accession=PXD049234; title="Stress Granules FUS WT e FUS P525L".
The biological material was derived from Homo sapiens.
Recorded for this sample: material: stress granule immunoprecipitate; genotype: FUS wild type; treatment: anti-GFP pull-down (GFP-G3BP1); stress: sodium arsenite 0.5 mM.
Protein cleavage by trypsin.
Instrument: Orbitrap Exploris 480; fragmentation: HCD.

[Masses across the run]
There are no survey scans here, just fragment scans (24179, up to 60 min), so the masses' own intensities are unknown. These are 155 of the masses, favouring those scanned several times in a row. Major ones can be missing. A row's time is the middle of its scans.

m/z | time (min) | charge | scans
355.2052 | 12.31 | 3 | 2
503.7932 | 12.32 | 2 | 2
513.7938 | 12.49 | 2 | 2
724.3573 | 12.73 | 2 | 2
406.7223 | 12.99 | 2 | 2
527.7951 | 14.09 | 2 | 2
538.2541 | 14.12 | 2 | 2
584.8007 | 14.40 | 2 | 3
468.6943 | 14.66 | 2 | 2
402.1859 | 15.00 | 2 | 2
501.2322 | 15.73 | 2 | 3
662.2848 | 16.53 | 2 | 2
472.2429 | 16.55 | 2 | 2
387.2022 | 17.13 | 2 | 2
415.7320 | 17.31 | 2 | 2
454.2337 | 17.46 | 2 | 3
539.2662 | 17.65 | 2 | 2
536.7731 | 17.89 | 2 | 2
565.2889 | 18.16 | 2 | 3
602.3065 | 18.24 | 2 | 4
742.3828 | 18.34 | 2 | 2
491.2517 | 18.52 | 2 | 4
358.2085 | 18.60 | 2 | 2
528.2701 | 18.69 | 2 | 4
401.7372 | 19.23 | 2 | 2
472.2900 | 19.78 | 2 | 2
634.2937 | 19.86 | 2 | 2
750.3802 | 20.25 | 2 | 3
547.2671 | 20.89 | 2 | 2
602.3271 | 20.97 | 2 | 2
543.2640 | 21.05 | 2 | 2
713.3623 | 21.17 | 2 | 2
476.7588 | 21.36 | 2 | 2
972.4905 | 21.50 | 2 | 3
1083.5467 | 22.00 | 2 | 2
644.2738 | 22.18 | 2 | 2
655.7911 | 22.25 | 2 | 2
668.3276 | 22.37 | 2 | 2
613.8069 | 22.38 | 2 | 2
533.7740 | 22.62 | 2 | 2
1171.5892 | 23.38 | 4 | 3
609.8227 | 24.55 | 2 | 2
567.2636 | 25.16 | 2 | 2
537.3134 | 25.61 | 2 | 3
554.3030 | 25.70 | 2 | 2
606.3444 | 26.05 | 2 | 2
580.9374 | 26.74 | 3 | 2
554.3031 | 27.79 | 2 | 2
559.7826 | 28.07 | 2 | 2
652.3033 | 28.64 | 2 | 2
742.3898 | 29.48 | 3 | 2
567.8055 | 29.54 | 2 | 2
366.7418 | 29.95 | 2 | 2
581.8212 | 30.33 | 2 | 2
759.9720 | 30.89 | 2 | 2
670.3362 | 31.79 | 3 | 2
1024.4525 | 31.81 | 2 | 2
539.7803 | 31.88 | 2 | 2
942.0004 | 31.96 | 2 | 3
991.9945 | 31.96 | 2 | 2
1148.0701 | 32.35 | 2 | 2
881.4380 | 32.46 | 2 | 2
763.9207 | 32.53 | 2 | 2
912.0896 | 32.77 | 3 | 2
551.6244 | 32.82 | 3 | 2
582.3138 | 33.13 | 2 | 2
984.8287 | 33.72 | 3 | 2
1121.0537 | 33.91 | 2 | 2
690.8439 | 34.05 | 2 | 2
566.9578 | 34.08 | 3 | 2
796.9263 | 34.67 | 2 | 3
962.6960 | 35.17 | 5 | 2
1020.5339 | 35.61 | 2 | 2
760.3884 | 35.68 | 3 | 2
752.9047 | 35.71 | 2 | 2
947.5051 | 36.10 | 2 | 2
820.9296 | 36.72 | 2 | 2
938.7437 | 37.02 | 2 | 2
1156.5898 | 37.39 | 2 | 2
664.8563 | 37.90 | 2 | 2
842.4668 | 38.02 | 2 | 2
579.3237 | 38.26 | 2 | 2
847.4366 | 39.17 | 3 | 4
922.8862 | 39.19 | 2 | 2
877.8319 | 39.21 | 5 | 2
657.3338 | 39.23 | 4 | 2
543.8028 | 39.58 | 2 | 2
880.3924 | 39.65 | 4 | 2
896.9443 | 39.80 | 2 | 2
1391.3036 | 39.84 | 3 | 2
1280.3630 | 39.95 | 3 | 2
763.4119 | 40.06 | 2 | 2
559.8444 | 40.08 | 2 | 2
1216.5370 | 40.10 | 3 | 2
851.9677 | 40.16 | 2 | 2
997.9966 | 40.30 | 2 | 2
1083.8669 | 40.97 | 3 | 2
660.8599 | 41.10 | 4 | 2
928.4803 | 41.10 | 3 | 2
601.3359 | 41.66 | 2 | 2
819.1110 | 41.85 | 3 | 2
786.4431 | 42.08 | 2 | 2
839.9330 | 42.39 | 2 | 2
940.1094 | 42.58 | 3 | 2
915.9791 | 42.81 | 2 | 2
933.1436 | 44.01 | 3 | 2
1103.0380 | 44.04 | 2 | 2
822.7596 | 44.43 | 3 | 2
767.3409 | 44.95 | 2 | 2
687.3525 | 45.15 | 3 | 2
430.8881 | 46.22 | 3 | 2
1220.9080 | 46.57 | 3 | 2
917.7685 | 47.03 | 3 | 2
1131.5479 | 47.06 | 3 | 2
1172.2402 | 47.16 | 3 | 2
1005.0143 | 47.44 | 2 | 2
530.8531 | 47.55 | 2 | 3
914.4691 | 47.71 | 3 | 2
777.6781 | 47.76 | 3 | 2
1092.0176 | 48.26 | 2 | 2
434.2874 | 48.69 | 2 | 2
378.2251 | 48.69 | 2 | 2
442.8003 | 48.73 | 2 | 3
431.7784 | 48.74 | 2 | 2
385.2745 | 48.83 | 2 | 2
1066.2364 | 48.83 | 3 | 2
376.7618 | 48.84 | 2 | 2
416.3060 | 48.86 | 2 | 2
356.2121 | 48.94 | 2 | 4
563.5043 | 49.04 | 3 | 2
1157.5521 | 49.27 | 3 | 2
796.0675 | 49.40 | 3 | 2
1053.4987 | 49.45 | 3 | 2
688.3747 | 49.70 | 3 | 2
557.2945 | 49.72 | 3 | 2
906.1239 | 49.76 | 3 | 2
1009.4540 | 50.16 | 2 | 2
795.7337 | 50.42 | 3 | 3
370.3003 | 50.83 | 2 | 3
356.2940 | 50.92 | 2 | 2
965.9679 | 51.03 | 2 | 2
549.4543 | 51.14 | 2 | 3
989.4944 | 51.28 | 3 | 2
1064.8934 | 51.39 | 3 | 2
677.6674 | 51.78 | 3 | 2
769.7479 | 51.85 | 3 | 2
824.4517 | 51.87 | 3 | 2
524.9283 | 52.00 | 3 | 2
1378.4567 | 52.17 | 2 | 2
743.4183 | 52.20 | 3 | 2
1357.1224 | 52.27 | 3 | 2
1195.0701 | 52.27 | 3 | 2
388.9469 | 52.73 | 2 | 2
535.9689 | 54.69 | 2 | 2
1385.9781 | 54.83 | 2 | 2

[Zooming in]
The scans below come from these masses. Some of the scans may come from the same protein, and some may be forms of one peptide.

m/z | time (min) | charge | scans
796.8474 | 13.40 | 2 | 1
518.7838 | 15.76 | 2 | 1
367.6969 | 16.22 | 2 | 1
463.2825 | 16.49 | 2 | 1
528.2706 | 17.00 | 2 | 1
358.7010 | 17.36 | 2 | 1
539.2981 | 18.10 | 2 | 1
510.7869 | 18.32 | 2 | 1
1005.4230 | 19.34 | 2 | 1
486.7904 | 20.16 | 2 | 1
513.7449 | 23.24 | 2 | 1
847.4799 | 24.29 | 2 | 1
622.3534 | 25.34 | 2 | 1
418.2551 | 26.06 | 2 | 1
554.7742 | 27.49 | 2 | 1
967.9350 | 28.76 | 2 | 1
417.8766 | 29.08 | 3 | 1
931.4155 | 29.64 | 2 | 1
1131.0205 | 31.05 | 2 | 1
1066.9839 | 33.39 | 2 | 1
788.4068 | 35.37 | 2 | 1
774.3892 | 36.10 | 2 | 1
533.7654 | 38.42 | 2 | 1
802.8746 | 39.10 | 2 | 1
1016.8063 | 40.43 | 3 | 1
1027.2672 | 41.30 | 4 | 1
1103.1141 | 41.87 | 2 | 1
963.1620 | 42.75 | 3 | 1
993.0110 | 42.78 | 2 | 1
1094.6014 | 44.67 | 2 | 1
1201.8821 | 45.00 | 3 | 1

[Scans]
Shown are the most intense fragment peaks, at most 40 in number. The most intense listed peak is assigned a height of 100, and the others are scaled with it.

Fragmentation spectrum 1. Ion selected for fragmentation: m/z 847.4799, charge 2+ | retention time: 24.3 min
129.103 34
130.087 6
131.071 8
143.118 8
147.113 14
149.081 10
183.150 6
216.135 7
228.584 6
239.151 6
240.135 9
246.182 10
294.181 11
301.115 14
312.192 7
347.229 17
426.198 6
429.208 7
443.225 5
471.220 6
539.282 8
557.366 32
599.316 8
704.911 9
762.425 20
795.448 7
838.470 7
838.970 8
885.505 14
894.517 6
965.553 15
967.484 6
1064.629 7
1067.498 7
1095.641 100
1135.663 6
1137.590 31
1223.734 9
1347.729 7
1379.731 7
Labelled peaks:
129.103: y1-H2O
130.087: y1-NH3
143.118: a2
147.113: y1
246.182: y2
294.181: internal-PIT-H2O
301.115: internal-N(deam)GQ
312.192: internal-PIT
347.229: y3
429.208: internal-N(deam)GQK
443.225: a5
471.220: b5
539.282: internal-PLGAAE
557.366: y5
599.316: b6
704.911: y14++
762.425: y15++
838.470: parent-H2O++
838.970: parent-NH3++
885.505: y9
1095.641: y11
1137.590: b12
1223.734: y12
1347.729: b14
Proposed sequence: GLN(deam)GQKPLGAAEPITVK
Reliability: 99%
From: ELAV-like protein 3 (ELAVL3, Q14576)

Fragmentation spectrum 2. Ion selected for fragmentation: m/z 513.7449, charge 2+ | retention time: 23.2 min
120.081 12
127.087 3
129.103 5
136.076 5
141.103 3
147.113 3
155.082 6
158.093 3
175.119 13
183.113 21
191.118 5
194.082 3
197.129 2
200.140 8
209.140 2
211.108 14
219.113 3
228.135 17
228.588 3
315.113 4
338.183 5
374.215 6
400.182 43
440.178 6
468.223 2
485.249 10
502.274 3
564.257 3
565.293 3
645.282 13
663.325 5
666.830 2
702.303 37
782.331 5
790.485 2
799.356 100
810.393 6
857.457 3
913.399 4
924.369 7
Labelled peaks:
120.081: imm. F
127.087: internal-PG-CO
136.076: imm. Y
155.082: internal-PG
158.093: y1-NH3
175.119: y1
200.140: a2
211.108: b2-NH3
228.135: b2
315.113: internal-PGC(cam)
338.183: y2
400.182: y6++
468.223: y3-NH3
485.249: y3
645.282: y4
702.303: y5
782.331: y6-NH3
799.356: y6
913.399: y7
Proposed sequence: LNPGC(cam)FYR
Reliability: 99%
From: Fibronectin type-III domain-containing protein 3A (FNDC3A, Q9Y2H6)

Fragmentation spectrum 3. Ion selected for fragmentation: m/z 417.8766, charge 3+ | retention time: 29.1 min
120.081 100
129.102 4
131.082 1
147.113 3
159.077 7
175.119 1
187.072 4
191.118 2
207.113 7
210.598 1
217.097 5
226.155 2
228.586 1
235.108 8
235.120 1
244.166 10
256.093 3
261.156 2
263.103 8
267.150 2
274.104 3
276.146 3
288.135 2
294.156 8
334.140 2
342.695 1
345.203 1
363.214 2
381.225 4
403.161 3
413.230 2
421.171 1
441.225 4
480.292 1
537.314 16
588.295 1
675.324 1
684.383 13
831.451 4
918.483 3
Labelled peaks:
120.081: imm. F
129.102: y1-H2O
131.082: internal-AS-CO
147.113: y1
159.077: internal-AS
187.072: internal-DA
191.118: y3++
226.155: y2-H2O
235.108: a2
235.120: internal-HP
244.166: y2
256.093: internal-DAS-H2O
263.103: b2
274.104: internal-DAS
294.156: internal-GVH
334.140: b3
342.695: y6++
363.214: y3-H2O
381.225: y3
403.161: b4-H2O
421.171: b4
441.225: internal-FGVH
480.292: y4
537.314: y5
684.383: y6
831.451: y7
918.483: y8
Proposed sequence: FDASFFGVHPK
Reliability: 99%
From: Fatty acid synthase (FASN, P49327)

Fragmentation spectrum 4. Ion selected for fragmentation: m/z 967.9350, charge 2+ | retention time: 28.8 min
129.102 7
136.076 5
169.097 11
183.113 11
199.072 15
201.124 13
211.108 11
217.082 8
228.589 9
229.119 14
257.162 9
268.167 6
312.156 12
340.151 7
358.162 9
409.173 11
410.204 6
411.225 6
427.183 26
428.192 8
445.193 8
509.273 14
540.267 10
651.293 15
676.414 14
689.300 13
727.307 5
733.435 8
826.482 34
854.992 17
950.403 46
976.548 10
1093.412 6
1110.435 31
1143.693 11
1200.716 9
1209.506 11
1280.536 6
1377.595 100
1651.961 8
Labelled peaks:
129.102: y1-H2O
169.097: internal-PA
199.072: internal-ES-H2O
201.124: a2
211.108: b2-H2O
217.082: internal-ES
229.119: b2
268.167: internal-PAV
340.151: b3-H2O
358.162: b3
427.183: b4-H2O
445.193: b4
540.267: b5-H2O
651.293: y5
689.300: y12++
950.403: y8
1093.412: y9-NH3
1110.435: y9
1209.506: y10
1280.536: y11
1377.595: y12
Proposed sequence: EVESLPAVC(cam)PSDGC(cam)TWK
Reliability: 99%
From: TNF receptor-associated factor 2 (TRAF2, Q12933)

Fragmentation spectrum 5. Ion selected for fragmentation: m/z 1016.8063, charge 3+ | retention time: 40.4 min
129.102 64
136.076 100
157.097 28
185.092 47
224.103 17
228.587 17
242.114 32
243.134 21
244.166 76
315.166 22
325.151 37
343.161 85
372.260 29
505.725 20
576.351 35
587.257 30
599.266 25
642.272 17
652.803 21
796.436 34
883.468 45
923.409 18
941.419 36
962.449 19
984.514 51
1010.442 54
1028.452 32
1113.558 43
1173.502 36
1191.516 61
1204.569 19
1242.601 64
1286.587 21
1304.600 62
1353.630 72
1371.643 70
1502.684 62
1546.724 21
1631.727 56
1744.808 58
Labelled peaks:
129.102: y1-H2O
136.076: imm. Y
157.097: a2
185.092: b2
224.103: b3-H2O
242.114: b3
243.134: internal-LE
244.166: y2
315.166: a4
325.151: b4-H2O
343.161: b4
372.260: y3
576.351: y5
599.266: internal-PSDEGI
642.272: b7
796.436: y7
883.468: y8
923.409: b10-H2O
941.419: b10
984.514: y9
1010.442: b11-H2O
1028.452: b11
1113.558: y10
1173.502: b12-H2O
1191.516: b12
1242.601: y11
1286.587: b13-H2O
1304.600: b13
1353.630: y24++
1371.643: y12
1502.684: y13
1546.724: b15
1631.727: y14
1744.808: y15
Proposed sequence: PSGTPSDEGISYILEMEEETSGYGFKPK
Reliability: 99%
From: Fibronectin type-III domain-containing protein 3A (FNDC3A, Q9Y2H6)

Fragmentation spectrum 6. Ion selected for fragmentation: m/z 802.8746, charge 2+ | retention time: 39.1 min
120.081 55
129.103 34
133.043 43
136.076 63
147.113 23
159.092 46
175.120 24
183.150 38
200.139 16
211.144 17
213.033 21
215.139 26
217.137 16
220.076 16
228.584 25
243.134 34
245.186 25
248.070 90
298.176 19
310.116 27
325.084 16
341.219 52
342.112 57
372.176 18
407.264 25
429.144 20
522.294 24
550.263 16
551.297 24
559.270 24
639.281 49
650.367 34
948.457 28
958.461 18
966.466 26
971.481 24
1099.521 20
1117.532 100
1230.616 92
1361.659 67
Labelled peaks:
133.043: imm. C(cam)
136.076: imm. Y
159.092: imm. W
298.176: internal-SPI
342.112: y2
407.264: internal-PPLV
429.144: y3
522.294: internal-PPLVD
551.297: b5
639.281: y5
650.367: b6
948.457: b10-H2O
966.466: b10
Proposed sequence: WGPPLVDGGSPISC(cam)Y
Reliability: 90%
From: Fibronectin type-III domain-containing protein 3A (FNDC3A, Q9Y2H6)

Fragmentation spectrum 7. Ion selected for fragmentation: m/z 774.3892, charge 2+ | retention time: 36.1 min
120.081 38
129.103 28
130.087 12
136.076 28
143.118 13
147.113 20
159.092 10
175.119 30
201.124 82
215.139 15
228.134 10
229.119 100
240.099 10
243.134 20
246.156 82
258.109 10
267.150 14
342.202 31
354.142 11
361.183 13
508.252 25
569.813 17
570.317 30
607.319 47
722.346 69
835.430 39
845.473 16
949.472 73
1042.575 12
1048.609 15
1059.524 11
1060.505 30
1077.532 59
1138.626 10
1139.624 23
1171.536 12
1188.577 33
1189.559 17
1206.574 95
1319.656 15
Labelled peaks:
120.081: imm. F
175.119: y1
201.124: a2
215.139: internal-IE-CO
228.134: internal-NI
229.119: b2
240.099: internal-EQ-H2O
243.134: internal-IE
246.156: y2
258.109: internal-EQ
342.202: b3
361.183: y3
508.252: y4
607.319: y5
722.346: y6
835.430: y7
949.472: y8
1059.524: y9-H2O
1060.505: y9-NH3
1077.532: y9
1206.574: y10
1319.656: y11
Proposed sequence: DLIEQNIDVFDAR
Reliability: 99%
From: Protein fantom (RPGRIP1L, Q68CZ1)

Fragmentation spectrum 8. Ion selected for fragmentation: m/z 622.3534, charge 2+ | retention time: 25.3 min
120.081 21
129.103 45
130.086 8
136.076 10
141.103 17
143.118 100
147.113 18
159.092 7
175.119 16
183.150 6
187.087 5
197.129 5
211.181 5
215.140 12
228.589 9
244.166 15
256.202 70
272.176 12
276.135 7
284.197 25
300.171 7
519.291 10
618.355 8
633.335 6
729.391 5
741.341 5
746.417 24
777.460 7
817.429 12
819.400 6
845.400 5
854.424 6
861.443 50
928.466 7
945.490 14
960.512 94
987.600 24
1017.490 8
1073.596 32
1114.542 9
Labelled peaks:
143.118: a1
175.119: y1
256.202: a2
284.197: b2
519.291: y5
618.355: y6
729.391: y7-NH3
746.417: y7
861.443: y8
960.512: y9
1073.596: y10
Proposed sequence: (cam)-ILVDQVTGVSR
Reliability: 80%
From: ELAV-like protein 3 (ELAVL3, Q14576) (or a close relative), if the peptide is right

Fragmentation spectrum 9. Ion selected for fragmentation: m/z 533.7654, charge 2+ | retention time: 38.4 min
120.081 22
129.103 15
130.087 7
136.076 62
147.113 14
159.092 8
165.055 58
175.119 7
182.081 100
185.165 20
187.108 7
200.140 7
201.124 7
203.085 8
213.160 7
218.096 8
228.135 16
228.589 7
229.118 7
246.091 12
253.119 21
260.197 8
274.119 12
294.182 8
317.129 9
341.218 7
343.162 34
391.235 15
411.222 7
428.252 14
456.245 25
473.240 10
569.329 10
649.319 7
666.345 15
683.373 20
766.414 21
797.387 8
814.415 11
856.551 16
Labelled peaks:
136.076: imm. Y
182.081: y1
200.140: internal-NL-CO
201.124: a2
203.085: internal-MA
218.096: internal-NM-CO
228.135: internal-NL
229.118: b2
246.091: internal-NM
253.119: y2
317.129: internal-NMA
341.218: internal-NLL
343.162: b3
428.252: a4
456.245: b4
569.329: b5
666.345: b6-NH3
683.373: b6
797.387: b7-NH3
814.415: b7
Proposed sequence: LDNLLNMAY
Reliability: 99%
From: ELAV-like protein 3 (ELAVL3, Q14576) (or a close relative)

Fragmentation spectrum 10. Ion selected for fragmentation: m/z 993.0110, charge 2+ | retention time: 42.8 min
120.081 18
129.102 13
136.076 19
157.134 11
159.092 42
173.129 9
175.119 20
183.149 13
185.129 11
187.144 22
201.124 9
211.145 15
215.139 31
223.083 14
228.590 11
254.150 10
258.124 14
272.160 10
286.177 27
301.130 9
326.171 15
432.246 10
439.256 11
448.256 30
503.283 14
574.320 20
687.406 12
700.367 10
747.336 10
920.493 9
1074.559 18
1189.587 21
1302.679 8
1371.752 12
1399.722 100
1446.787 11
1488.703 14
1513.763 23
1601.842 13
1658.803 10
Labelled peaks:
129.102: y1-H2O
157.134: internal-LA-CO
159.092: imm. W
183.149: internal-PL-CO
185.129: internal-LA
187.144: a2
211.145: internal-PL
215.139: b2
258.124: internal-AW
286.177: b3
301.130: internal-WN
326.171: internal-PLD
432.246: y4
503.283: y5
574.320: y6
687.406: y7
700.367: y13++
1074.559: y10
1189.587: y11
1302.679: y12
1399.722: y13
1513.763: y14
Proposed sequence: TLAWNPLDSNWLAAGLDK
Reliability: 99%
From: GATOR2 complex protein MIOS (MIOS, Q9NXC5)

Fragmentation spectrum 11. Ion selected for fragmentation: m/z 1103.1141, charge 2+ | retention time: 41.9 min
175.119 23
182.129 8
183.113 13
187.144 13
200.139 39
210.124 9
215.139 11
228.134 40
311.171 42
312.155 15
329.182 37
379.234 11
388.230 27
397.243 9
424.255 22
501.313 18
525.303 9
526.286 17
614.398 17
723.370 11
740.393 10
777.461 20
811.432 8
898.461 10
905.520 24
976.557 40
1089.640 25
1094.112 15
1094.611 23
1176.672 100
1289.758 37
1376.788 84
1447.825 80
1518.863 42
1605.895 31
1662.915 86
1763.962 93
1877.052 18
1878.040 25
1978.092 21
Labelled peaks:
175.119: y1
187.144: internal-TI-CO
200.139: a2
210.124: b2-H2O
215.139: internal-TI
228.134: b2
311.171: b3-H2O
312.155: b3-NH3
329.182: b3
388.230: y3
424.255: b4-H2O
501.313: y4
525.303: b5-H2O
526.286: b5-NH3
614.398: y5
740.393: b8-H2O
777.461: y6
811.432: b9-H2O
898.461: b10-H2O
905.520: y7
976.557: y8
1089.640: y9
1094.112: parent-H2O++
1094.611: parent-NH3++
1176.672: y10
1289.758: y11
1376.788: y12
1447.825: y13
1518.863: y14
1605.895: y15
1662.915: y16
1763.962: y17
1877.052: y18
1878.040: y18 isotope
1978.092: y19
Proposed sequence: QVTITGSAASISLAQYLINVR
Reliability: 99%
From: Poly(rC)-binding protein 2 (PCBP2, Q15366)

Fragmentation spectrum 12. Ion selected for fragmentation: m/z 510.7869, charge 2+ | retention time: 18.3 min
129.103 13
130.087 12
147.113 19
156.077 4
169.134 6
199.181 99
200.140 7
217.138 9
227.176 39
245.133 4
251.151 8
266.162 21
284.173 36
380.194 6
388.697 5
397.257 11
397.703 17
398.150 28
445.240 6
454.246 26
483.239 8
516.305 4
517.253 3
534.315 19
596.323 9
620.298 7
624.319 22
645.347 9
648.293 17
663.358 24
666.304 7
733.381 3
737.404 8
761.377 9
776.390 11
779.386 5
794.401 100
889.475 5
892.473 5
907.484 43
Labelled peaks:
129.103: y1-H2O
130.087: y1-NH3
147.113: y1
199.181: a2
217.138: internal-LM-CO
227.176: b2
245.133: internal-LM
251.151: internal-HI
266.162: y2-H2O
284.173: y2
380.194: internal-EHI
388.697: y6-H2O++
397.257: y3
397.703: y6++
398.150: internal-MEH
445.240: y7-H2O++
454.246: y7++
516.305: y4-H2O
517.253: internal-EHIH
534.315: y4
596.323: a5
624.319: b5
645.347: y5-H2O
663.358: y5
737.404: b6
776.390: y6-H2O
794.401: y6
889.475: y7-H2O
907.484: y7
Proposed sequence: ILMEHIHK
Reliability: 99%
From: Large ribosomal subunit protein eL19 (RPL19, P84098)

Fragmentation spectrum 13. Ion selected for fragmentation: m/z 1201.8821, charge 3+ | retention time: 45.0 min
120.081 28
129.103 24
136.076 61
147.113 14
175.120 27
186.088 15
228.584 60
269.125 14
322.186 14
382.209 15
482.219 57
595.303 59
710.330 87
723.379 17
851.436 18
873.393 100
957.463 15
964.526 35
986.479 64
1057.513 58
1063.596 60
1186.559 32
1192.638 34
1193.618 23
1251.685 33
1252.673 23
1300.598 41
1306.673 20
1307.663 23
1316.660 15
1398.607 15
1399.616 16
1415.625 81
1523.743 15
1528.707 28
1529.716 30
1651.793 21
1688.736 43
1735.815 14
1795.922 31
Labelled peaks:
120.081: imm. F
136.076: imm. Y
175.120: y1
186.088: b2
269.125: b3-H2O
322.186: y2
382.209: b4-H2O
482.219: y3
595.303: y4
710.330: y5
723.379: b7
851.436: b8
873.393: y6
964.526: b9
986.479: y7
1057.513: y8
1063.596: b10
1186.559: y9
1192.638: b11
1300.598: y10
1306.673: b12
1398.607: y11-NH3
1399.616: y11-NH3 isotope
1415.625: y11
1528.707: y12
1529.716: y12 isotope
1651.793: b15
1688.736: y13
1735.815: b16-NH3
Proposed sequence: NATLSVHQLVENTDETYC(cam)IDNEALYDIC(cam)FR
Reliability: 99%
From: Tubulin beta chain (TUBB, P07437) (or a close relative)

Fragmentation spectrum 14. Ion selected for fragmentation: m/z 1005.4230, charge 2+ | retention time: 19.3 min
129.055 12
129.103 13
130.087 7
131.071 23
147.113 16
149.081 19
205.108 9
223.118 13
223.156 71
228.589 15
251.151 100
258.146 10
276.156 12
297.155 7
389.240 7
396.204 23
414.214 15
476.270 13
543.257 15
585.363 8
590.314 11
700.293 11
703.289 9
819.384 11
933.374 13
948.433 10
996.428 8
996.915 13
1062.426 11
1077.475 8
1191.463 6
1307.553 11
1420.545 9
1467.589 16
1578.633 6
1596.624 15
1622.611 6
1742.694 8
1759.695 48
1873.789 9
Labelled peaks:
129.103: y1-H2O
130.087: y1-NH3
147.113: y1
223.156: a2
251.151: b2
258.146: y2-H2O
276.156: y2
389.240: y3
396.204: b3-H2O
414.214: b3
476.270: y4
543.257: b4
590.314: y5
703.289: b5
819.384: y7
933.374: b7
948.433: y8
996.428: parent-H2O++
996.915: parent-NH3++
1062.426: b8
1077.475: y9
1191.463: b9
1307.553: y11
1420.545: b11
1467.589: y12
1578.633: y13-H2O
1596.624: y13
1742.694: y14-NH3
1759.695: y14
Proposed sequence: HLYEC(cam)TEEENDNSLEK
Reliability: 99%
From: GATOR2 complex protein MIOS (MIOS, Q9NXC5)

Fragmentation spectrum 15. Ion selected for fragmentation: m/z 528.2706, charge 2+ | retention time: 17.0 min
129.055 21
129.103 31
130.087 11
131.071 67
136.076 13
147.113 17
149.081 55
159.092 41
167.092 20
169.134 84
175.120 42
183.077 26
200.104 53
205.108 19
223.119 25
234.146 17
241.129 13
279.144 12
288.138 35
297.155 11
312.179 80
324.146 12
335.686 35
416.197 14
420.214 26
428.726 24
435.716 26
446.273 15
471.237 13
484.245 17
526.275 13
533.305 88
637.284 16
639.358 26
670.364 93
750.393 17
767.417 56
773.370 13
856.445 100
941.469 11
Labelled peaks:
159.092: imm. W
175.120: y1
183.077: b2-NH3
200.104: b2
324.146: internal-WH
335.686: y6++
420.214: y7-NH3++
428.726: y7++
446.273: y4
484.245: y8-NH3++
533.305: y5
670.364: y6
856.445: y7
Proposed sequence: AQWHSSLAR
Reliability: 99%
From: Fatty acid synthase (FASN, P49327)

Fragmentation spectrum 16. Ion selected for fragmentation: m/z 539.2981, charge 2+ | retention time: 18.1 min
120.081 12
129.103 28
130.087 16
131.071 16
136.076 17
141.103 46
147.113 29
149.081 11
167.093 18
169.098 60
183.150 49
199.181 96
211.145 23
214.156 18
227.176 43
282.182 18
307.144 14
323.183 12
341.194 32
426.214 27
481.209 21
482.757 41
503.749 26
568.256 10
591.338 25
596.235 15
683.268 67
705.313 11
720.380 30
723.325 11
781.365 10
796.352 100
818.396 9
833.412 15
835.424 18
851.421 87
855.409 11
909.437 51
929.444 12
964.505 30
Compared with scan 12, the neutral mass is about 57.02 Da heavier. Shared peaks include scan 12's b2 and y1. Shifted by that mass, divided by the ion's charge: that scan's y2 to 341.194, y4 to 591.338, y5 to 720.380, y6 to 851.421, y6++ to 426.214.
Labelled peaks:
129.103: y1-H2O
130.087: y1-NH3
147.113: y1
199.181: a2
227.176: b2
323.183: y2-H2O
341.194: y2
426.214: y6++
482.757: y7++
591.338: y4
720.380: y5
833.412: y6-H2O
851.421: y6
964.505: y7
Proposed sequence: ILMEHIH(cam)K
Reliability: 75%
From: Large ribosomal subunit protein eL19 (RPL19, P84098), if the peptide is right

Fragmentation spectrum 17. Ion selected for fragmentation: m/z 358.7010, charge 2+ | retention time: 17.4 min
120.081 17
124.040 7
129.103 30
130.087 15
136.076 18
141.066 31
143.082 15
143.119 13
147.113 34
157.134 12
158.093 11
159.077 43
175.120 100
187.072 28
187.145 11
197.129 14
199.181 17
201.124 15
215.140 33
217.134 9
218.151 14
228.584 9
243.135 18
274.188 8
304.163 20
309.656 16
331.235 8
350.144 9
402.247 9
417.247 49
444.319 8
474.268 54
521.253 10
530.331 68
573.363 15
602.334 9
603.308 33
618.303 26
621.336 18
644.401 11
Labelled peaks: none made
Proposed sequence: unknown

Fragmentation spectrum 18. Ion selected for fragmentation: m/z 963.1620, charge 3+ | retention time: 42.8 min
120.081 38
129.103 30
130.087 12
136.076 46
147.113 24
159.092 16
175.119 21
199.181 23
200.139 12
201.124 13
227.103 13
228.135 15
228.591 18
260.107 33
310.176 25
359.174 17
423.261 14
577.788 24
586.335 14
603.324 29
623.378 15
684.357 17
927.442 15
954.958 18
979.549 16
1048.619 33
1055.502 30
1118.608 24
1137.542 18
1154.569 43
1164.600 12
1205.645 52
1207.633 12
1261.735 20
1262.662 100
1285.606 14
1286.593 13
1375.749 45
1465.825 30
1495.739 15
Labelled peaks:
129.103: y1-H2O
130.087: y1-NH3
136.076: imm. Y
147.113: y1
199.181: a2
200.139: internal-IN-CO
201.124: internal-SI
227.103: internal-PE
228.135: internal-IN
260.107: internal-MQ
310.176: y2
359.174: internal-QVM
423.261: y3
603.324: y10++
623.378: y5
684.357: b6
927.442: b8
979.549: y8
1055.502: b9
1137.542: b10-NH3
1154.569: b10
1205.645: y10
1262.662: y11
1285.606: b11
1375.749: y12
Proposed sequence: LINEDVNEQVMQVLGPEDLQSIIYK
Reliability: 99%
From: Centrosomal protein of 70 kDa (CEP70, Q8NHQ1)

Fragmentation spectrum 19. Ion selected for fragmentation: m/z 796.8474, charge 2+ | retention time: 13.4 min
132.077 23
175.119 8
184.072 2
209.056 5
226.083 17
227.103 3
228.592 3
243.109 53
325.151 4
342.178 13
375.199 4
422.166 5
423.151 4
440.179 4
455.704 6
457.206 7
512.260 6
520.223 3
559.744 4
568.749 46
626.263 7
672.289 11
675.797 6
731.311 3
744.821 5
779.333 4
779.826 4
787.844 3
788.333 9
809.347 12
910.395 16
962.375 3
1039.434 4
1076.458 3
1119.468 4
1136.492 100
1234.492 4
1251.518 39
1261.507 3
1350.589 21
Labelled peaks:
175.119: y1
226.083: b2-NH3
227.103: internal-PE
243.109: b2
325.151: b3-NH3
342.178: b3
375.199: y3
440.179: b4-NH3
455.704: y7++
457.206: b4
512.260: y4
520.223: y8++
559.744: y9-H2O++
568.749: y9++
626.263: y10++
672.289: y5
675.797: y11++
731.311: y12-NH3++
787.844: parent-H2O++
788.333: parent-NH3++
809.347: y6
910.395: y7
1039.434: y8
1119.468: y9-NH3
1136.492: y9
1234.492: y10-NH3
1251.518: y10
1350.589: y11
Proposed sequence: NQVDPETHC(cam)HAER
Reliability: 99%
From: DNA dC->dU-editing enzyme APOBEC-3F (APOBEC3F, Q8IUX4) (or a close relative)

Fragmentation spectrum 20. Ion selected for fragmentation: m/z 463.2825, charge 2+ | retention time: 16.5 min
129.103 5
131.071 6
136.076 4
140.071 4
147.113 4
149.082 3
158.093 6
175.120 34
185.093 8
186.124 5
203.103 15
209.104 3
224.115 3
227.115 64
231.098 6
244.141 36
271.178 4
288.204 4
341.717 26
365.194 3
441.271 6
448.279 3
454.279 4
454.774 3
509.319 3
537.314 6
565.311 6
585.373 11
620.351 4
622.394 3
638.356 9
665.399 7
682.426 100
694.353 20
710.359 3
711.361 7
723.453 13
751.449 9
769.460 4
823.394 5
Labelled peaks:
158.093: y1-NH3
175.120: y1
227.115: b2-NH3
244.141: b2
271.178: y2-NH3
288.204: y2
341.717: y6++
454.279: parent-H2O++
454.774: parent-NH3++
509.319: a5
537.314: b5
585.373: y5
620.351: b6-H2O
665.399: y6-NH3
682.426: y6
723.453: a7
751.449: b7
Proposed sequence: SRPPVTLR
Reliability: 99%
From: Poly(rC)-binding protein 2 (PCBP2, Q15366) (or a close relative)

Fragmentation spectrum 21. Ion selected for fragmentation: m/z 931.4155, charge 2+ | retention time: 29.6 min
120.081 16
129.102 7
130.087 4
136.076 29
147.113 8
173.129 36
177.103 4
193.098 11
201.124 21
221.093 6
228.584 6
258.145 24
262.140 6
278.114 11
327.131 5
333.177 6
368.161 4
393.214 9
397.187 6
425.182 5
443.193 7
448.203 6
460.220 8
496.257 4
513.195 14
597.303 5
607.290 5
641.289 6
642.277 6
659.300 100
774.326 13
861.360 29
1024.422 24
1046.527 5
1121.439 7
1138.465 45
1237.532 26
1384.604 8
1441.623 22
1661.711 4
Labelled peaks:
120.081: imm. F
129.102: y1-H2O
130.087: y1-NH3
136.076: imm. Y
147.113: y1
173.129: a2
193.098: internal-GY-CO
201.124: b2
221.093: internal-GY
258.145: b3
262.140: y2
278.114: internal-NY
327.131: internal-DPN
333.177: y3
368.161: internal-YGF
425.182: internal-GYGF
448.203: y4
460.220: b5-H2O
513.195: internal-PNDAD
607.290: b6-H2O
641.289: y6-H2O
642.277: y6-NH3
659.300: y6
774.326: y7
861.360: y8
1024.422: y9
1121.439: y10-NH3
1138.465: y10
1237.532: y11
1384.604: y12
1441.623: y13
1661.711: y15
Proposed sequence: SLGYGFVNYSDPNDADK
Reliability: 99%
From: ELAV-like protein 3 (ELAVL3, Q14576)

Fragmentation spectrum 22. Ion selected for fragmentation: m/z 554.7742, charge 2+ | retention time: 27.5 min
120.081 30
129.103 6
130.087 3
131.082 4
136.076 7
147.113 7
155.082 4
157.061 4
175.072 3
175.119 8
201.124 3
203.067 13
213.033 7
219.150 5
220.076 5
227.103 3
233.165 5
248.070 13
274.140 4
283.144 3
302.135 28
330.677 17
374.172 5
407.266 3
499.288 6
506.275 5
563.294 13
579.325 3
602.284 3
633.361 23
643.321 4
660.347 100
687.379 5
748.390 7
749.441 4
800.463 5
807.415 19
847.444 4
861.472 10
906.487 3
Labelled peaks:
120.081: imm. F
155.082: internal-PG
175.072: a2
175.119: y1
203.067: b2
274.140: a3
302.135: b3
330.677: y6++
506.275: y4
563.294: y5
643.321: y6-NH3
660.347: y6
807.415: y7
906.487: y8
Proposed sequence: SDVFPGPSFR
Reliability: 99%
From: SURP and G-patch domain-containing protein 2 (SUGP2, Q8IX01)

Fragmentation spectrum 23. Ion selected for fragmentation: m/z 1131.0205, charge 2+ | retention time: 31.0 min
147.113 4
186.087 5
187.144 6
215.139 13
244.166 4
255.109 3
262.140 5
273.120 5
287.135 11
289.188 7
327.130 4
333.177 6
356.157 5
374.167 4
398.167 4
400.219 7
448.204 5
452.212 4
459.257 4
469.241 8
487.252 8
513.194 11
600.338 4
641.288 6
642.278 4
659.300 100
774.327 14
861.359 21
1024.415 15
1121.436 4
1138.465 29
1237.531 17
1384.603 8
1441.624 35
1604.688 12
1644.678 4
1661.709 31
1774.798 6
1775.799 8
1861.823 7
Against scan 21, this peptide measures about 399.21 Da heavier. Shared peaks include that scan's y7, y8, y9, y10, y11, y12, y13 and y15. Shifted by that mass: that scan's b2 to 600.338 (b6 here).
Labelled peaks:
147.113: y1
186.087: internal-GQ
187.144: a2
215.139: b2
244.166: a3
255.109: internal-GQS-H2O
262.140: y2
273.120: internal-GQS
287.135: internal-TGQ
327.130: internal-DPN
333.177: y3
374.167: internal-TGQS
398.167: internal-PNDA
400.219: b4
448.204: y4
459.257: a5
469.241: b5-H2O
487.252: b5
513.194: internal-PNDAD
600.338: b6
641.288: y6-H2O
642.278: y6-NH3
659.300: y6
774.327: y7
861.359: y8
1024.415: y9
1121.436: y10-NH3
1138.465: y10
1237.531: y11
1384.603: y12
1441.624: y13
1604.688: y14
1644.678: y15-NH3
1661.709: y15
1774.798: y16
1775.799: y16 isotope
1861.823: y17
Proposed sequence: ITGQSLGYGFVNYSDPNDADK
Reliability: 99%
From: ELAV-like protein 3 (ELAVL3, Q14576)

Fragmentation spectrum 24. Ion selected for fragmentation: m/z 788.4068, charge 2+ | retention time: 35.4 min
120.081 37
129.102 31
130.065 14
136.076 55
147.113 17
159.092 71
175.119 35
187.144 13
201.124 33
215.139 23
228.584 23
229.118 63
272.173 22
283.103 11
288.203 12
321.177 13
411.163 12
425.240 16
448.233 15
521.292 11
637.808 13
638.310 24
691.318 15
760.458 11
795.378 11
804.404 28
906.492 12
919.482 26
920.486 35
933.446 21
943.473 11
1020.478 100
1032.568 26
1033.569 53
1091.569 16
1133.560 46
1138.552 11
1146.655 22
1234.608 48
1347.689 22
Labelled peaks:
175.119: y1
187.144: internal-LT-CO
201.124: a2
215.139: internal-LT
229.118: b2
425.240: b4-H2O
448.233: y4
691.318: y6
804.404: y7
933.446: y8
1020.478: y9
1133.560: y10
1234.608: y11
1347.689: y12
Proposed sequence: VELTLSELQDMAAR
Reliability: 99%
From: Apoptosis-stimulating of p53 protein 1 (PPP1R13B, Q96KQ4)

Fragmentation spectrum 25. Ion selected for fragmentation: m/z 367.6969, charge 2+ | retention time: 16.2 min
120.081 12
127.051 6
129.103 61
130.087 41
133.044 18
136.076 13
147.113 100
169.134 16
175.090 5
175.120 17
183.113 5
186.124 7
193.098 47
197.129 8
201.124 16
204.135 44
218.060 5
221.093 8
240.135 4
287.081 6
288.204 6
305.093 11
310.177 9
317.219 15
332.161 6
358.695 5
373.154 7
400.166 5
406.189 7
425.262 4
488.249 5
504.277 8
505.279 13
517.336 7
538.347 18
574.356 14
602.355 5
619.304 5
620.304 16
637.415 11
Labelled peaks:
129.103: y1-H2O
130.087: y1-NH3
133.044: a1
147.113: y1
183.113: internal-SL-H2O
186.124: y2-H2O
201.124: internal-SL
204.135: y2
218.060: b2
287.081: b3-H2O
305.093: b3
317.219: y3
358.695: parent-H2O++
400.166: b4-H2O
517.336: y5
574.356: y6
Proposed sequence: C(cam)GSLIGK
Reliability: 99%
From: Poly(rC)-binding protein 2 (PCBP2, Q15366) (or a close relative)

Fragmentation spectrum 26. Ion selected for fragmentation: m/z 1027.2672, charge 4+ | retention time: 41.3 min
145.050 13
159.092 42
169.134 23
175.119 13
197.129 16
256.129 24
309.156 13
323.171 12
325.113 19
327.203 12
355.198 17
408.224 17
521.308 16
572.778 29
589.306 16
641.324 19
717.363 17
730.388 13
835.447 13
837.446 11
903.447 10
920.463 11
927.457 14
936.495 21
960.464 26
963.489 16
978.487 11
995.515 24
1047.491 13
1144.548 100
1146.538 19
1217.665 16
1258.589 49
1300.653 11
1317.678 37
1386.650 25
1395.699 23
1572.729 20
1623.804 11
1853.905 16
Labelled peaks:
159.092: imm. W
169.134: internal-PV-CO
175.119: y1
197.129: internal-PV
256.129: b3
309.156: internal-NPP
323.171: internal-PPGA
327.203: a4
355.198: b4
408.224: internal-PPNV
521.308: internal-PPNVL
572.778: y10++
589.306: y5
641.324: internal-PVTTQN
717.363: y6
903.447: y7
927.457: y16++
960.464: y8
963.489: y35++++
978.487: b10-NH3
995.515: b10
1047.491: y9
1144.548: y10
1258.589: y11
1300.653: b14-NH3
1317.678: b14
1386.650: y12
1572.729: y13
1853.905: y16
Proposed sequence: SAPVPVTTQNPPGAPPNVLWQTPLAWQNPSGWQNQTAR
Reliability: 90%
From: Melanoma-associated antigen D1 (MAGED1, Q9Y5V3)

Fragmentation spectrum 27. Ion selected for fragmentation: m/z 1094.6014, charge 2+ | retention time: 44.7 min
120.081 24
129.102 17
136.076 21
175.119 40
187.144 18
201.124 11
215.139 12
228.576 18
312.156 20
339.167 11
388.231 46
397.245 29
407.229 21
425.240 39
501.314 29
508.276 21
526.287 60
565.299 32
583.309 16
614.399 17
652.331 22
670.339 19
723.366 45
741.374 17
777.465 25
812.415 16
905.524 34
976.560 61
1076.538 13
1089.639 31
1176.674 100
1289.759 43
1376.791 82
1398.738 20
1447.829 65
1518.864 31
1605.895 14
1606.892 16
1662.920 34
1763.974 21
Relative to scan 11, the neutral mass is about 17.03 Da lighter. Shared peaks include that scan's y10, y11, y12, y13, y14, y15, y16 and y17. Moved by the same mass: that scan's b3 to 312.156.
Labelled peaks:
136.076: imm. Y
175.119: y1
187.144: internal-TI-CO
201.124: internal-VT
215.139: internal-TI
312.156: b3
388.231: y3
397.245: a4
407.229: b4-H2O
425.240: b4
501.314: y4
508.276: b5-H2O
526.287: b5
565.299: b6-H2O
583.309: b6
614.399: y5
652.331: b7-H2O
670.339: b7
723.366: b8-H2O
741.374: b8
777.465: y6
812.415: b9
905.524: y7
976.560: y8
1089.639: y9
1176.674: y10
1289.759: y11
1376.791: y12
1447.829: y13
1518.864: y14
1605.895: y15
1606.892: y15 isotope
1662.920: y16
1763.974: y17
Proposed sequence: (pyro)-QVTITGSAASISLAQYLINVR
Reliability: 99%
From: Poly(rC)-binding protein 2 (PCBP2, Q15366)

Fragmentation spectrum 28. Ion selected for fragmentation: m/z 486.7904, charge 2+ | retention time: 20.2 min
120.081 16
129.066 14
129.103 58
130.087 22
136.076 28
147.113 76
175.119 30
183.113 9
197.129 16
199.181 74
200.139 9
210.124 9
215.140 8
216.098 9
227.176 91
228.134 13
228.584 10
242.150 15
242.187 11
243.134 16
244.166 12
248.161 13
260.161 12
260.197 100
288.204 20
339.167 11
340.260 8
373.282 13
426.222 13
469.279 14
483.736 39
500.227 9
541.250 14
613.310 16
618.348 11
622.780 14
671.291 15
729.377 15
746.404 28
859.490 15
Labelled peaks:
129.103: y1-H2O
130.087: y1-NH3
147.113: y1
199.181: a2
227.176: b2
248.161: y2
618.348: y5
729.377: y6-NH3
746.404: y6
859.490: y7
Proposed sequence: LLQEQLTK
Reliability: 99%
From: Centrosomal protein of 295 kDa (CEP295, Q9C0D2)

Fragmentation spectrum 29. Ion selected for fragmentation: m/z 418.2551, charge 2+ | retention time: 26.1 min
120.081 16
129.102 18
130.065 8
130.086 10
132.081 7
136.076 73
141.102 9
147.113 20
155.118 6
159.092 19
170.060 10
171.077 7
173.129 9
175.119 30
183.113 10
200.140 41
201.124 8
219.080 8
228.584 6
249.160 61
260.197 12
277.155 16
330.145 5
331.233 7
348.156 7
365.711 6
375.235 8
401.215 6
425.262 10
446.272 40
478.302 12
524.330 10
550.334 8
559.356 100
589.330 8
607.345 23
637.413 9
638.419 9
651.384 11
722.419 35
Labelled peaks:
136.076: imm. Y
173.129: internal-SL-CO
175.119: y1
183.113: internal-SL-H2O
201.124: internal-SL
249.160: a2
277.155: b2
375.235: y3
446.272: y4
559.356: y5
722.419: y6
Proposed sequence: LYLASLR
Reliability: 98%
From: Centrosomal protein of 295 kDa (CEP295, Q9C0D2)

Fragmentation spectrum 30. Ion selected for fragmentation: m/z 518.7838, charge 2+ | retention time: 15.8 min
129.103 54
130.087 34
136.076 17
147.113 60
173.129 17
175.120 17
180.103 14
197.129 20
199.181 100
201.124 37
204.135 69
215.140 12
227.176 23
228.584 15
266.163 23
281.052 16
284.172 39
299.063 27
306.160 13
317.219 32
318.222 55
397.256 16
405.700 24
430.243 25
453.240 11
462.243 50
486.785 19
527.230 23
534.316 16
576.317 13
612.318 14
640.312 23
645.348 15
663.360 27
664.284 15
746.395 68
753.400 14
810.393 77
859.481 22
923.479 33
Relative to scan 12, the neutral mass is about 15.99 Da heavier. Shared peaks include that scan's b2, y1, y2, y3, y4 and y5. Shifted by that mass, divided by the ion's charge: that scan's b5 to 640.312, b6 to 753.400, y6 to 810.393, y6++ to 405.700, y7 to 923.479.
Labelled peaks:
129.103: y1-H2O
130.087: y1-NH3
147.113: y1
199.181: a2
227.176: b2
266.163: y2-H2O
284.172: y2
397.256: y3
405.700: y6++
430.243: y7-CH4SO++
453.240: y7-H2O++
462.243: y7++
486.785: parent-CH4SO++
527.230: internal-LM(ox)EH
534.316: y4
576.317: b5-CH4SO
612.318: a5
640.312: b5
645.348: y5-H2O
663.360: y5
746.395: y6-CH4SO
753.400: b6
810.393: y6
859.481: y7-CH4SO
923.479: y7
Proposed sequence: ILM(ox)EHIHK
Reliability: 99%
From: Large ribosomal subunit protein eL19 (RPL19, P84098)

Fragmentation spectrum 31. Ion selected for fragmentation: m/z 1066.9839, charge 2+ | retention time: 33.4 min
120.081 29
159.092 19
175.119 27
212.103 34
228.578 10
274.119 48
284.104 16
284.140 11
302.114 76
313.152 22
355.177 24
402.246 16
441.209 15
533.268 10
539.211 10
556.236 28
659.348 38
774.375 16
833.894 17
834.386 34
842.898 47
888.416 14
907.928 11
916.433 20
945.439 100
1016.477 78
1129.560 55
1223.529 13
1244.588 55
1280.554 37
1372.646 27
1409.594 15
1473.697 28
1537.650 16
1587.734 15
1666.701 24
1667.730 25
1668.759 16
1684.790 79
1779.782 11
Labelled peaks:
120.081: imm. F
159.092: imm. W
175.119: y1
212.103: internal-PN
274.119: a2
284.104: b2-H2O
302.114: b2
313.152: internal-PNT
402.246: y3
441.209: internal-PNTQ
556.236: internal-PNTQD
659.348: y5
774.375: y6
833.894: y15-H2O++
834.386: y15-NH3++
842.898: y15++
888.416: y7
907.928: y16-NH3++
916.433: y16++
945.439: y8
1016.477: y9
1129.560: y10
1244.588: y11
1372.646: y12
1473.697: y13
1587.734: y14
1684.790: y15
Proposed sequence: DWFPNTQDLAGNDQENIR
Reliability: 99%
From: Centrosomal protein of 295 kDa (CEP295, Q9C0D2)

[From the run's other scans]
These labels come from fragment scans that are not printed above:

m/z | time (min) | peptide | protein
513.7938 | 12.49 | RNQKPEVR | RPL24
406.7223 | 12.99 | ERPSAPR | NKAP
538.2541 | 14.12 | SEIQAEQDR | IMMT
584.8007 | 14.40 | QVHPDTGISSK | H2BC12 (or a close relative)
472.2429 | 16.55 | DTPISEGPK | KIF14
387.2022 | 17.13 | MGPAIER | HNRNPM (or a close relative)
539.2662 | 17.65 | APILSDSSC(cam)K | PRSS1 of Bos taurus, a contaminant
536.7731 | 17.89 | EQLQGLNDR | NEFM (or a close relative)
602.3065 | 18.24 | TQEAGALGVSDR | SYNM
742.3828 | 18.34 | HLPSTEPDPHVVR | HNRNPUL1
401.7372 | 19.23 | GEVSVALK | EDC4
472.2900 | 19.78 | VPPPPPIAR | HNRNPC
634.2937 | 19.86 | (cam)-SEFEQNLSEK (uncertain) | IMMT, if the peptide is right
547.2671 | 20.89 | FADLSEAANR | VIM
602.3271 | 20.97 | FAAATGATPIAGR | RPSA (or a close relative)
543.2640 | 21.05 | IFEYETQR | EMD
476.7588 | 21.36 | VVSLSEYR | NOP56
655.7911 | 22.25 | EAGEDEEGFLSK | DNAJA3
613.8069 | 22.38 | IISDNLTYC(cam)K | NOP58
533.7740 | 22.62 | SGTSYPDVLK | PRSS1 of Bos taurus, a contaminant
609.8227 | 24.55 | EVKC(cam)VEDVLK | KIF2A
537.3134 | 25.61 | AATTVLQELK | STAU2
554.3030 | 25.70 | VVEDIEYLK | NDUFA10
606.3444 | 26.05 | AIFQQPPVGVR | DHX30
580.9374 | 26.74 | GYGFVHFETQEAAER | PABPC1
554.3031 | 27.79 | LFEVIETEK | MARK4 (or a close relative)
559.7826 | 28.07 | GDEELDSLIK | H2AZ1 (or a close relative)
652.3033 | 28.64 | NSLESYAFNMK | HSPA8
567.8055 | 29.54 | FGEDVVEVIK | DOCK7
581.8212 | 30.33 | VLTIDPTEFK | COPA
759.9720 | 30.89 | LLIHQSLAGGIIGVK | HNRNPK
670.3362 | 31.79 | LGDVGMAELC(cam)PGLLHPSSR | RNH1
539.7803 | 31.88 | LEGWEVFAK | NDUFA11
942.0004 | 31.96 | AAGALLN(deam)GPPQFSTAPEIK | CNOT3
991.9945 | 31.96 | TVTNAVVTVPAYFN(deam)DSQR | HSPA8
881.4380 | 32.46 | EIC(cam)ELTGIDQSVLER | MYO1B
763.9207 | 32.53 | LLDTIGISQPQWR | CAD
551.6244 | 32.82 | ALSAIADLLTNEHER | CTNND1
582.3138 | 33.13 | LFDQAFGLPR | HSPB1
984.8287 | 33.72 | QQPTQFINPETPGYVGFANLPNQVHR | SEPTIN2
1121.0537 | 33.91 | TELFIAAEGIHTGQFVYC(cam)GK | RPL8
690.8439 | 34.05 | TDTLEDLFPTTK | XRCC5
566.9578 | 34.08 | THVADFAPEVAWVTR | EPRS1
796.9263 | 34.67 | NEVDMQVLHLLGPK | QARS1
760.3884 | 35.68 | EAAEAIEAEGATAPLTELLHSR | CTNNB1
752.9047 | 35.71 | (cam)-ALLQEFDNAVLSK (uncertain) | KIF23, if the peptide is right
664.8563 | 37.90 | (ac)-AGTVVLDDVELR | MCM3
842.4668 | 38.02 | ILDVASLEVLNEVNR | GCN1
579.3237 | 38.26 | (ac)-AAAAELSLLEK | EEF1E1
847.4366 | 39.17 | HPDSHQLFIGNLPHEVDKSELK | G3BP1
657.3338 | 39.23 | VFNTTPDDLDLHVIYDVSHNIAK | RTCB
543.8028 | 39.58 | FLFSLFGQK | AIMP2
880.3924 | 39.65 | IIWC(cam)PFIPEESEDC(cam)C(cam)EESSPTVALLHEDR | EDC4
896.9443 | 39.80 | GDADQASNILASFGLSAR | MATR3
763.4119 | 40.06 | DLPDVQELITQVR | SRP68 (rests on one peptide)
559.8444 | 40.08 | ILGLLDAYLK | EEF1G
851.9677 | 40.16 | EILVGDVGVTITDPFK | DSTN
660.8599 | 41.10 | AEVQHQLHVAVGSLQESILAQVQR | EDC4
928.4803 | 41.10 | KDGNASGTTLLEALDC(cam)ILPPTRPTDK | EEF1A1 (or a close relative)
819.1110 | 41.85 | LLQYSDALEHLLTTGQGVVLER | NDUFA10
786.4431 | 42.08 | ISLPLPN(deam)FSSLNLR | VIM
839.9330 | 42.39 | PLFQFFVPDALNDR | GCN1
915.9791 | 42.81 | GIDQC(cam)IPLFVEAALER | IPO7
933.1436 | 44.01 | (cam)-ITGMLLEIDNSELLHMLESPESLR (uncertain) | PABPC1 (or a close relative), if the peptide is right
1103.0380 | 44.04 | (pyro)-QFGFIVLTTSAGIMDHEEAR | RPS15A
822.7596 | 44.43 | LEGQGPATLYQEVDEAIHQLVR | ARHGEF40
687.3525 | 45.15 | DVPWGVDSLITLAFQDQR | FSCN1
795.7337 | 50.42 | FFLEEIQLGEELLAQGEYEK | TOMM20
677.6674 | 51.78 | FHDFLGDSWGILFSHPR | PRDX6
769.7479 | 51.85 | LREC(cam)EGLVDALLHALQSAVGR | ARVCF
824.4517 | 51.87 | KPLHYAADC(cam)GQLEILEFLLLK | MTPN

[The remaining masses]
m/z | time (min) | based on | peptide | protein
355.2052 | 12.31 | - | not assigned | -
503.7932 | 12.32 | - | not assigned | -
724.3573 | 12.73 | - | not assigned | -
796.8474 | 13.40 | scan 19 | NQVDPETHC(cam)HAER | APOBEC3F (or a close relative)
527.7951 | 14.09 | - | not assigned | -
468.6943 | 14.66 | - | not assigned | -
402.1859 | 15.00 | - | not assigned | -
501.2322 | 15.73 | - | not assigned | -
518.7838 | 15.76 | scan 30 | ILM(ox)EHIHK | RPL19
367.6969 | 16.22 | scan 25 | C(cam)GSLIGK | PCBP2 (or a close relative)
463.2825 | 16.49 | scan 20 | SRPPVTLR | PCBP2 (or a close relative)
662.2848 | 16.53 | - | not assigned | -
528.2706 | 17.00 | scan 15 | AQWHSSLAR | FASN
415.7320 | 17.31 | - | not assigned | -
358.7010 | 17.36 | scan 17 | not assigned | -
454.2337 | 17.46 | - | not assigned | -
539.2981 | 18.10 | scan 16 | ILMEHIH(cam)K (uncertain) | RPL19, if the peptide is right
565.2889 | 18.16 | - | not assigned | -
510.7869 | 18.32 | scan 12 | ILMEHIHK | RPL19
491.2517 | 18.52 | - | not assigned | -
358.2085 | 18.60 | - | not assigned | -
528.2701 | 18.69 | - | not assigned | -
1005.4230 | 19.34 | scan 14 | HLYEC(cam)TEEENDNSLEK | MIOS
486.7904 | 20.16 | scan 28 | LLQEQLTK | CEP295
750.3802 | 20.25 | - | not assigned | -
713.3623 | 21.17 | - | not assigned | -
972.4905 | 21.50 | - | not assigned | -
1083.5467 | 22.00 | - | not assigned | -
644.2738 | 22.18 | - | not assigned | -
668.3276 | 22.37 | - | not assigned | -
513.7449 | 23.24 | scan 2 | LNPGC(cam)FYR | FNDC3A
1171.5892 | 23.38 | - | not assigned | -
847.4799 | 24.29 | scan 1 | GLN(deam)GQKPLGAAEPITVK | ELAVL3
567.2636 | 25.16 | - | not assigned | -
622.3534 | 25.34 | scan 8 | (cam)-ILVDQVTGVSR (uncertain) | ELAVL3 (or a close relative), if the peptide is right
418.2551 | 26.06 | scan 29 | LYLASLR | CEP295
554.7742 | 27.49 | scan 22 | SDVFPGPSFR | SUGP2
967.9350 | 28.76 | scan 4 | EVESLPAVC(cam)PSDGC(cam)TWK | TRAF2
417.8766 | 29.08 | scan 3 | FDASFFGVHPK | FASN
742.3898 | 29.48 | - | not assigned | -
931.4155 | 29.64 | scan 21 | SLGYGFVNYSDPNDADK | ELAVL3
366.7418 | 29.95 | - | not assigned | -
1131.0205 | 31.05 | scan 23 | ITGQSLGYGFVNYSDPNDADK | ELAVL3
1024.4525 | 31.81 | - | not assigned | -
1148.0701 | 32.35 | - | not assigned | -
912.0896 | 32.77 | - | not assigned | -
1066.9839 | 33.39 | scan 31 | DWFPNTQDLAGNDQENIR | CEP295
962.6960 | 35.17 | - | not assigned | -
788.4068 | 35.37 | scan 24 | VELTLSELQDMAAR | PPP1R13B
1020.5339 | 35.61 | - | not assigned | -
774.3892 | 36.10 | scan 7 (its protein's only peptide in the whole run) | DLIEQNIDVFDAR | RPGRIP1L (rests on one peptide)
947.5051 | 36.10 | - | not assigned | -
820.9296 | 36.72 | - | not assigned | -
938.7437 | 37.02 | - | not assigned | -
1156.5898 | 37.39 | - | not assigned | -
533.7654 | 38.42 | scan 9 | LDNLLNMAY | ELAVL3 (or a close relative)
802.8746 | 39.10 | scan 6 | WGPPLVDGGSPISC(cam)Y | FNDC3A
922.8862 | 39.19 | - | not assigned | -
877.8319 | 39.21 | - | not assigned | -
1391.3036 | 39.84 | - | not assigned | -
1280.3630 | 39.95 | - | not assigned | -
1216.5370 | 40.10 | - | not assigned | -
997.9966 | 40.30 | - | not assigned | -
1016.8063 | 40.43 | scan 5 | PSGTPSDEGISYILEMEEETSGYGFKPK | FNDC3A
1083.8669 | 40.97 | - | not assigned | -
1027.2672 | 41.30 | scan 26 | SAPVPVTTQNPPGAPPNVLWQTPLAWQNPSGWQNQTAR | MAGED1
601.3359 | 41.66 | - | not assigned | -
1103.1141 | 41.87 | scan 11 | QVTITGSAASISLAQYLINVR | PCBP2
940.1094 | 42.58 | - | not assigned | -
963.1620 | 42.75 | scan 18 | LINEDVNEQVMQVLGPEDLQSIIYK | CEP70
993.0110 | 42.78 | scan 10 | TLAWNPLDSNWLAAGLDK | MIOS
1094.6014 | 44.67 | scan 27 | (pyro)-QVTITGSAASISLAQYLINVR | PCBP2
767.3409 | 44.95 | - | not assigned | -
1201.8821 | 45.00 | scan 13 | NATLSVHQLVENTDETYC(cam)IDNEALYDIC(cam)FR | TUBB (or a close relative)
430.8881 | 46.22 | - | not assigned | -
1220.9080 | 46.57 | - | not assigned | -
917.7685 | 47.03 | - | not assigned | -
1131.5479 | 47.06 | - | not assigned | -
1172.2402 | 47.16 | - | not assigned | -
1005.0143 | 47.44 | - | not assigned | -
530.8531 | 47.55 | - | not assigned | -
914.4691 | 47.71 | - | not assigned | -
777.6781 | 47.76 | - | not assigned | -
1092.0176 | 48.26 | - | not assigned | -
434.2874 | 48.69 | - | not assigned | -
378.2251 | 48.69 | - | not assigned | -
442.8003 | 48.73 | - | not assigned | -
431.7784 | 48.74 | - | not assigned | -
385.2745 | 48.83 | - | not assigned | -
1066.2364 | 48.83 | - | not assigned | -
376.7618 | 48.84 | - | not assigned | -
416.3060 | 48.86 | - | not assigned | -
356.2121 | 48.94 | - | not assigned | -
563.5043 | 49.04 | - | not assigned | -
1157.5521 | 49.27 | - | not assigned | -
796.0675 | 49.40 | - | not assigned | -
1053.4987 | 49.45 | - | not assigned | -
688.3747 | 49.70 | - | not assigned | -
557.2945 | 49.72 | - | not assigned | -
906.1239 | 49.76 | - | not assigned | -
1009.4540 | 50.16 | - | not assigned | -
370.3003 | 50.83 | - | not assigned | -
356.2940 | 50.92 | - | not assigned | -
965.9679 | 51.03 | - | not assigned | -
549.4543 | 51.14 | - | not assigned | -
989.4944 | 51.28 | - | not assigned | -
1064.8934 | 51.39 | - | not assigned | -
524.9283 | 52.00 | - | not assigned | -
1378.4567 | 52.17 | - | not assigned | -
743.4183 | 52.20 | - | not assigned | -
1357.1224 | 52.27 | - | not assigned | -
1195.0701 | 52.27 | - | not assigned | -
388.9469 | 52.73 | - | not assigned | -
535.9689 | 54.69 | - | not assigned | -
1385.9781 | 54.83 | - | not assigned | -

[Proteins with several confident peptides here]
- Scans 1, 9, 21 and 23: 4 peptides of ELAV-like protein 3 (ELAVL3, Q14576). These scans cover residues 75-95, 185-201 and 239-247 of its 367 residues. 1 of the peptides could also come from a close relative. Scan 8 may belong here too.
- Scans 2, 5 and 6: 3 peptides of Fibronectin type-III domain-containing protein 3A (FNDC3A, Q9Y2H6). These scans cover residues 490-517, 628-635 and 683-697 of its 1198 residues.
- Scans 3 and 15: 2 peptides of Fatty acid synthase (FASN, P49327). These scans cover residues 60-70 and 720-728 of its 2511 residues.
- Scans 10 and 14: 2 peptides of GATOR2 complex protein MIOS (MIOS, Q9NXC5). These scans cover residues 118-135 and 373-388 of its 875 residues.
- Scans 11, 20, 25 and 27: 3 peptides of Poly(rC)-binding protein 2 (PCBP2, Q15366). These scans cover residues 94-101, 109-115 and 334-354 of its 365 residues. 2 of the peptides could also come from a close relative.
- Scans 28, 29 and 31: 3 peptides of Centrosomal protein of 295 kDa (CEP295, Q9C0D2). These scans cover residues 85-91, 1059-1066 and 1778-1795 of its 2601 residues.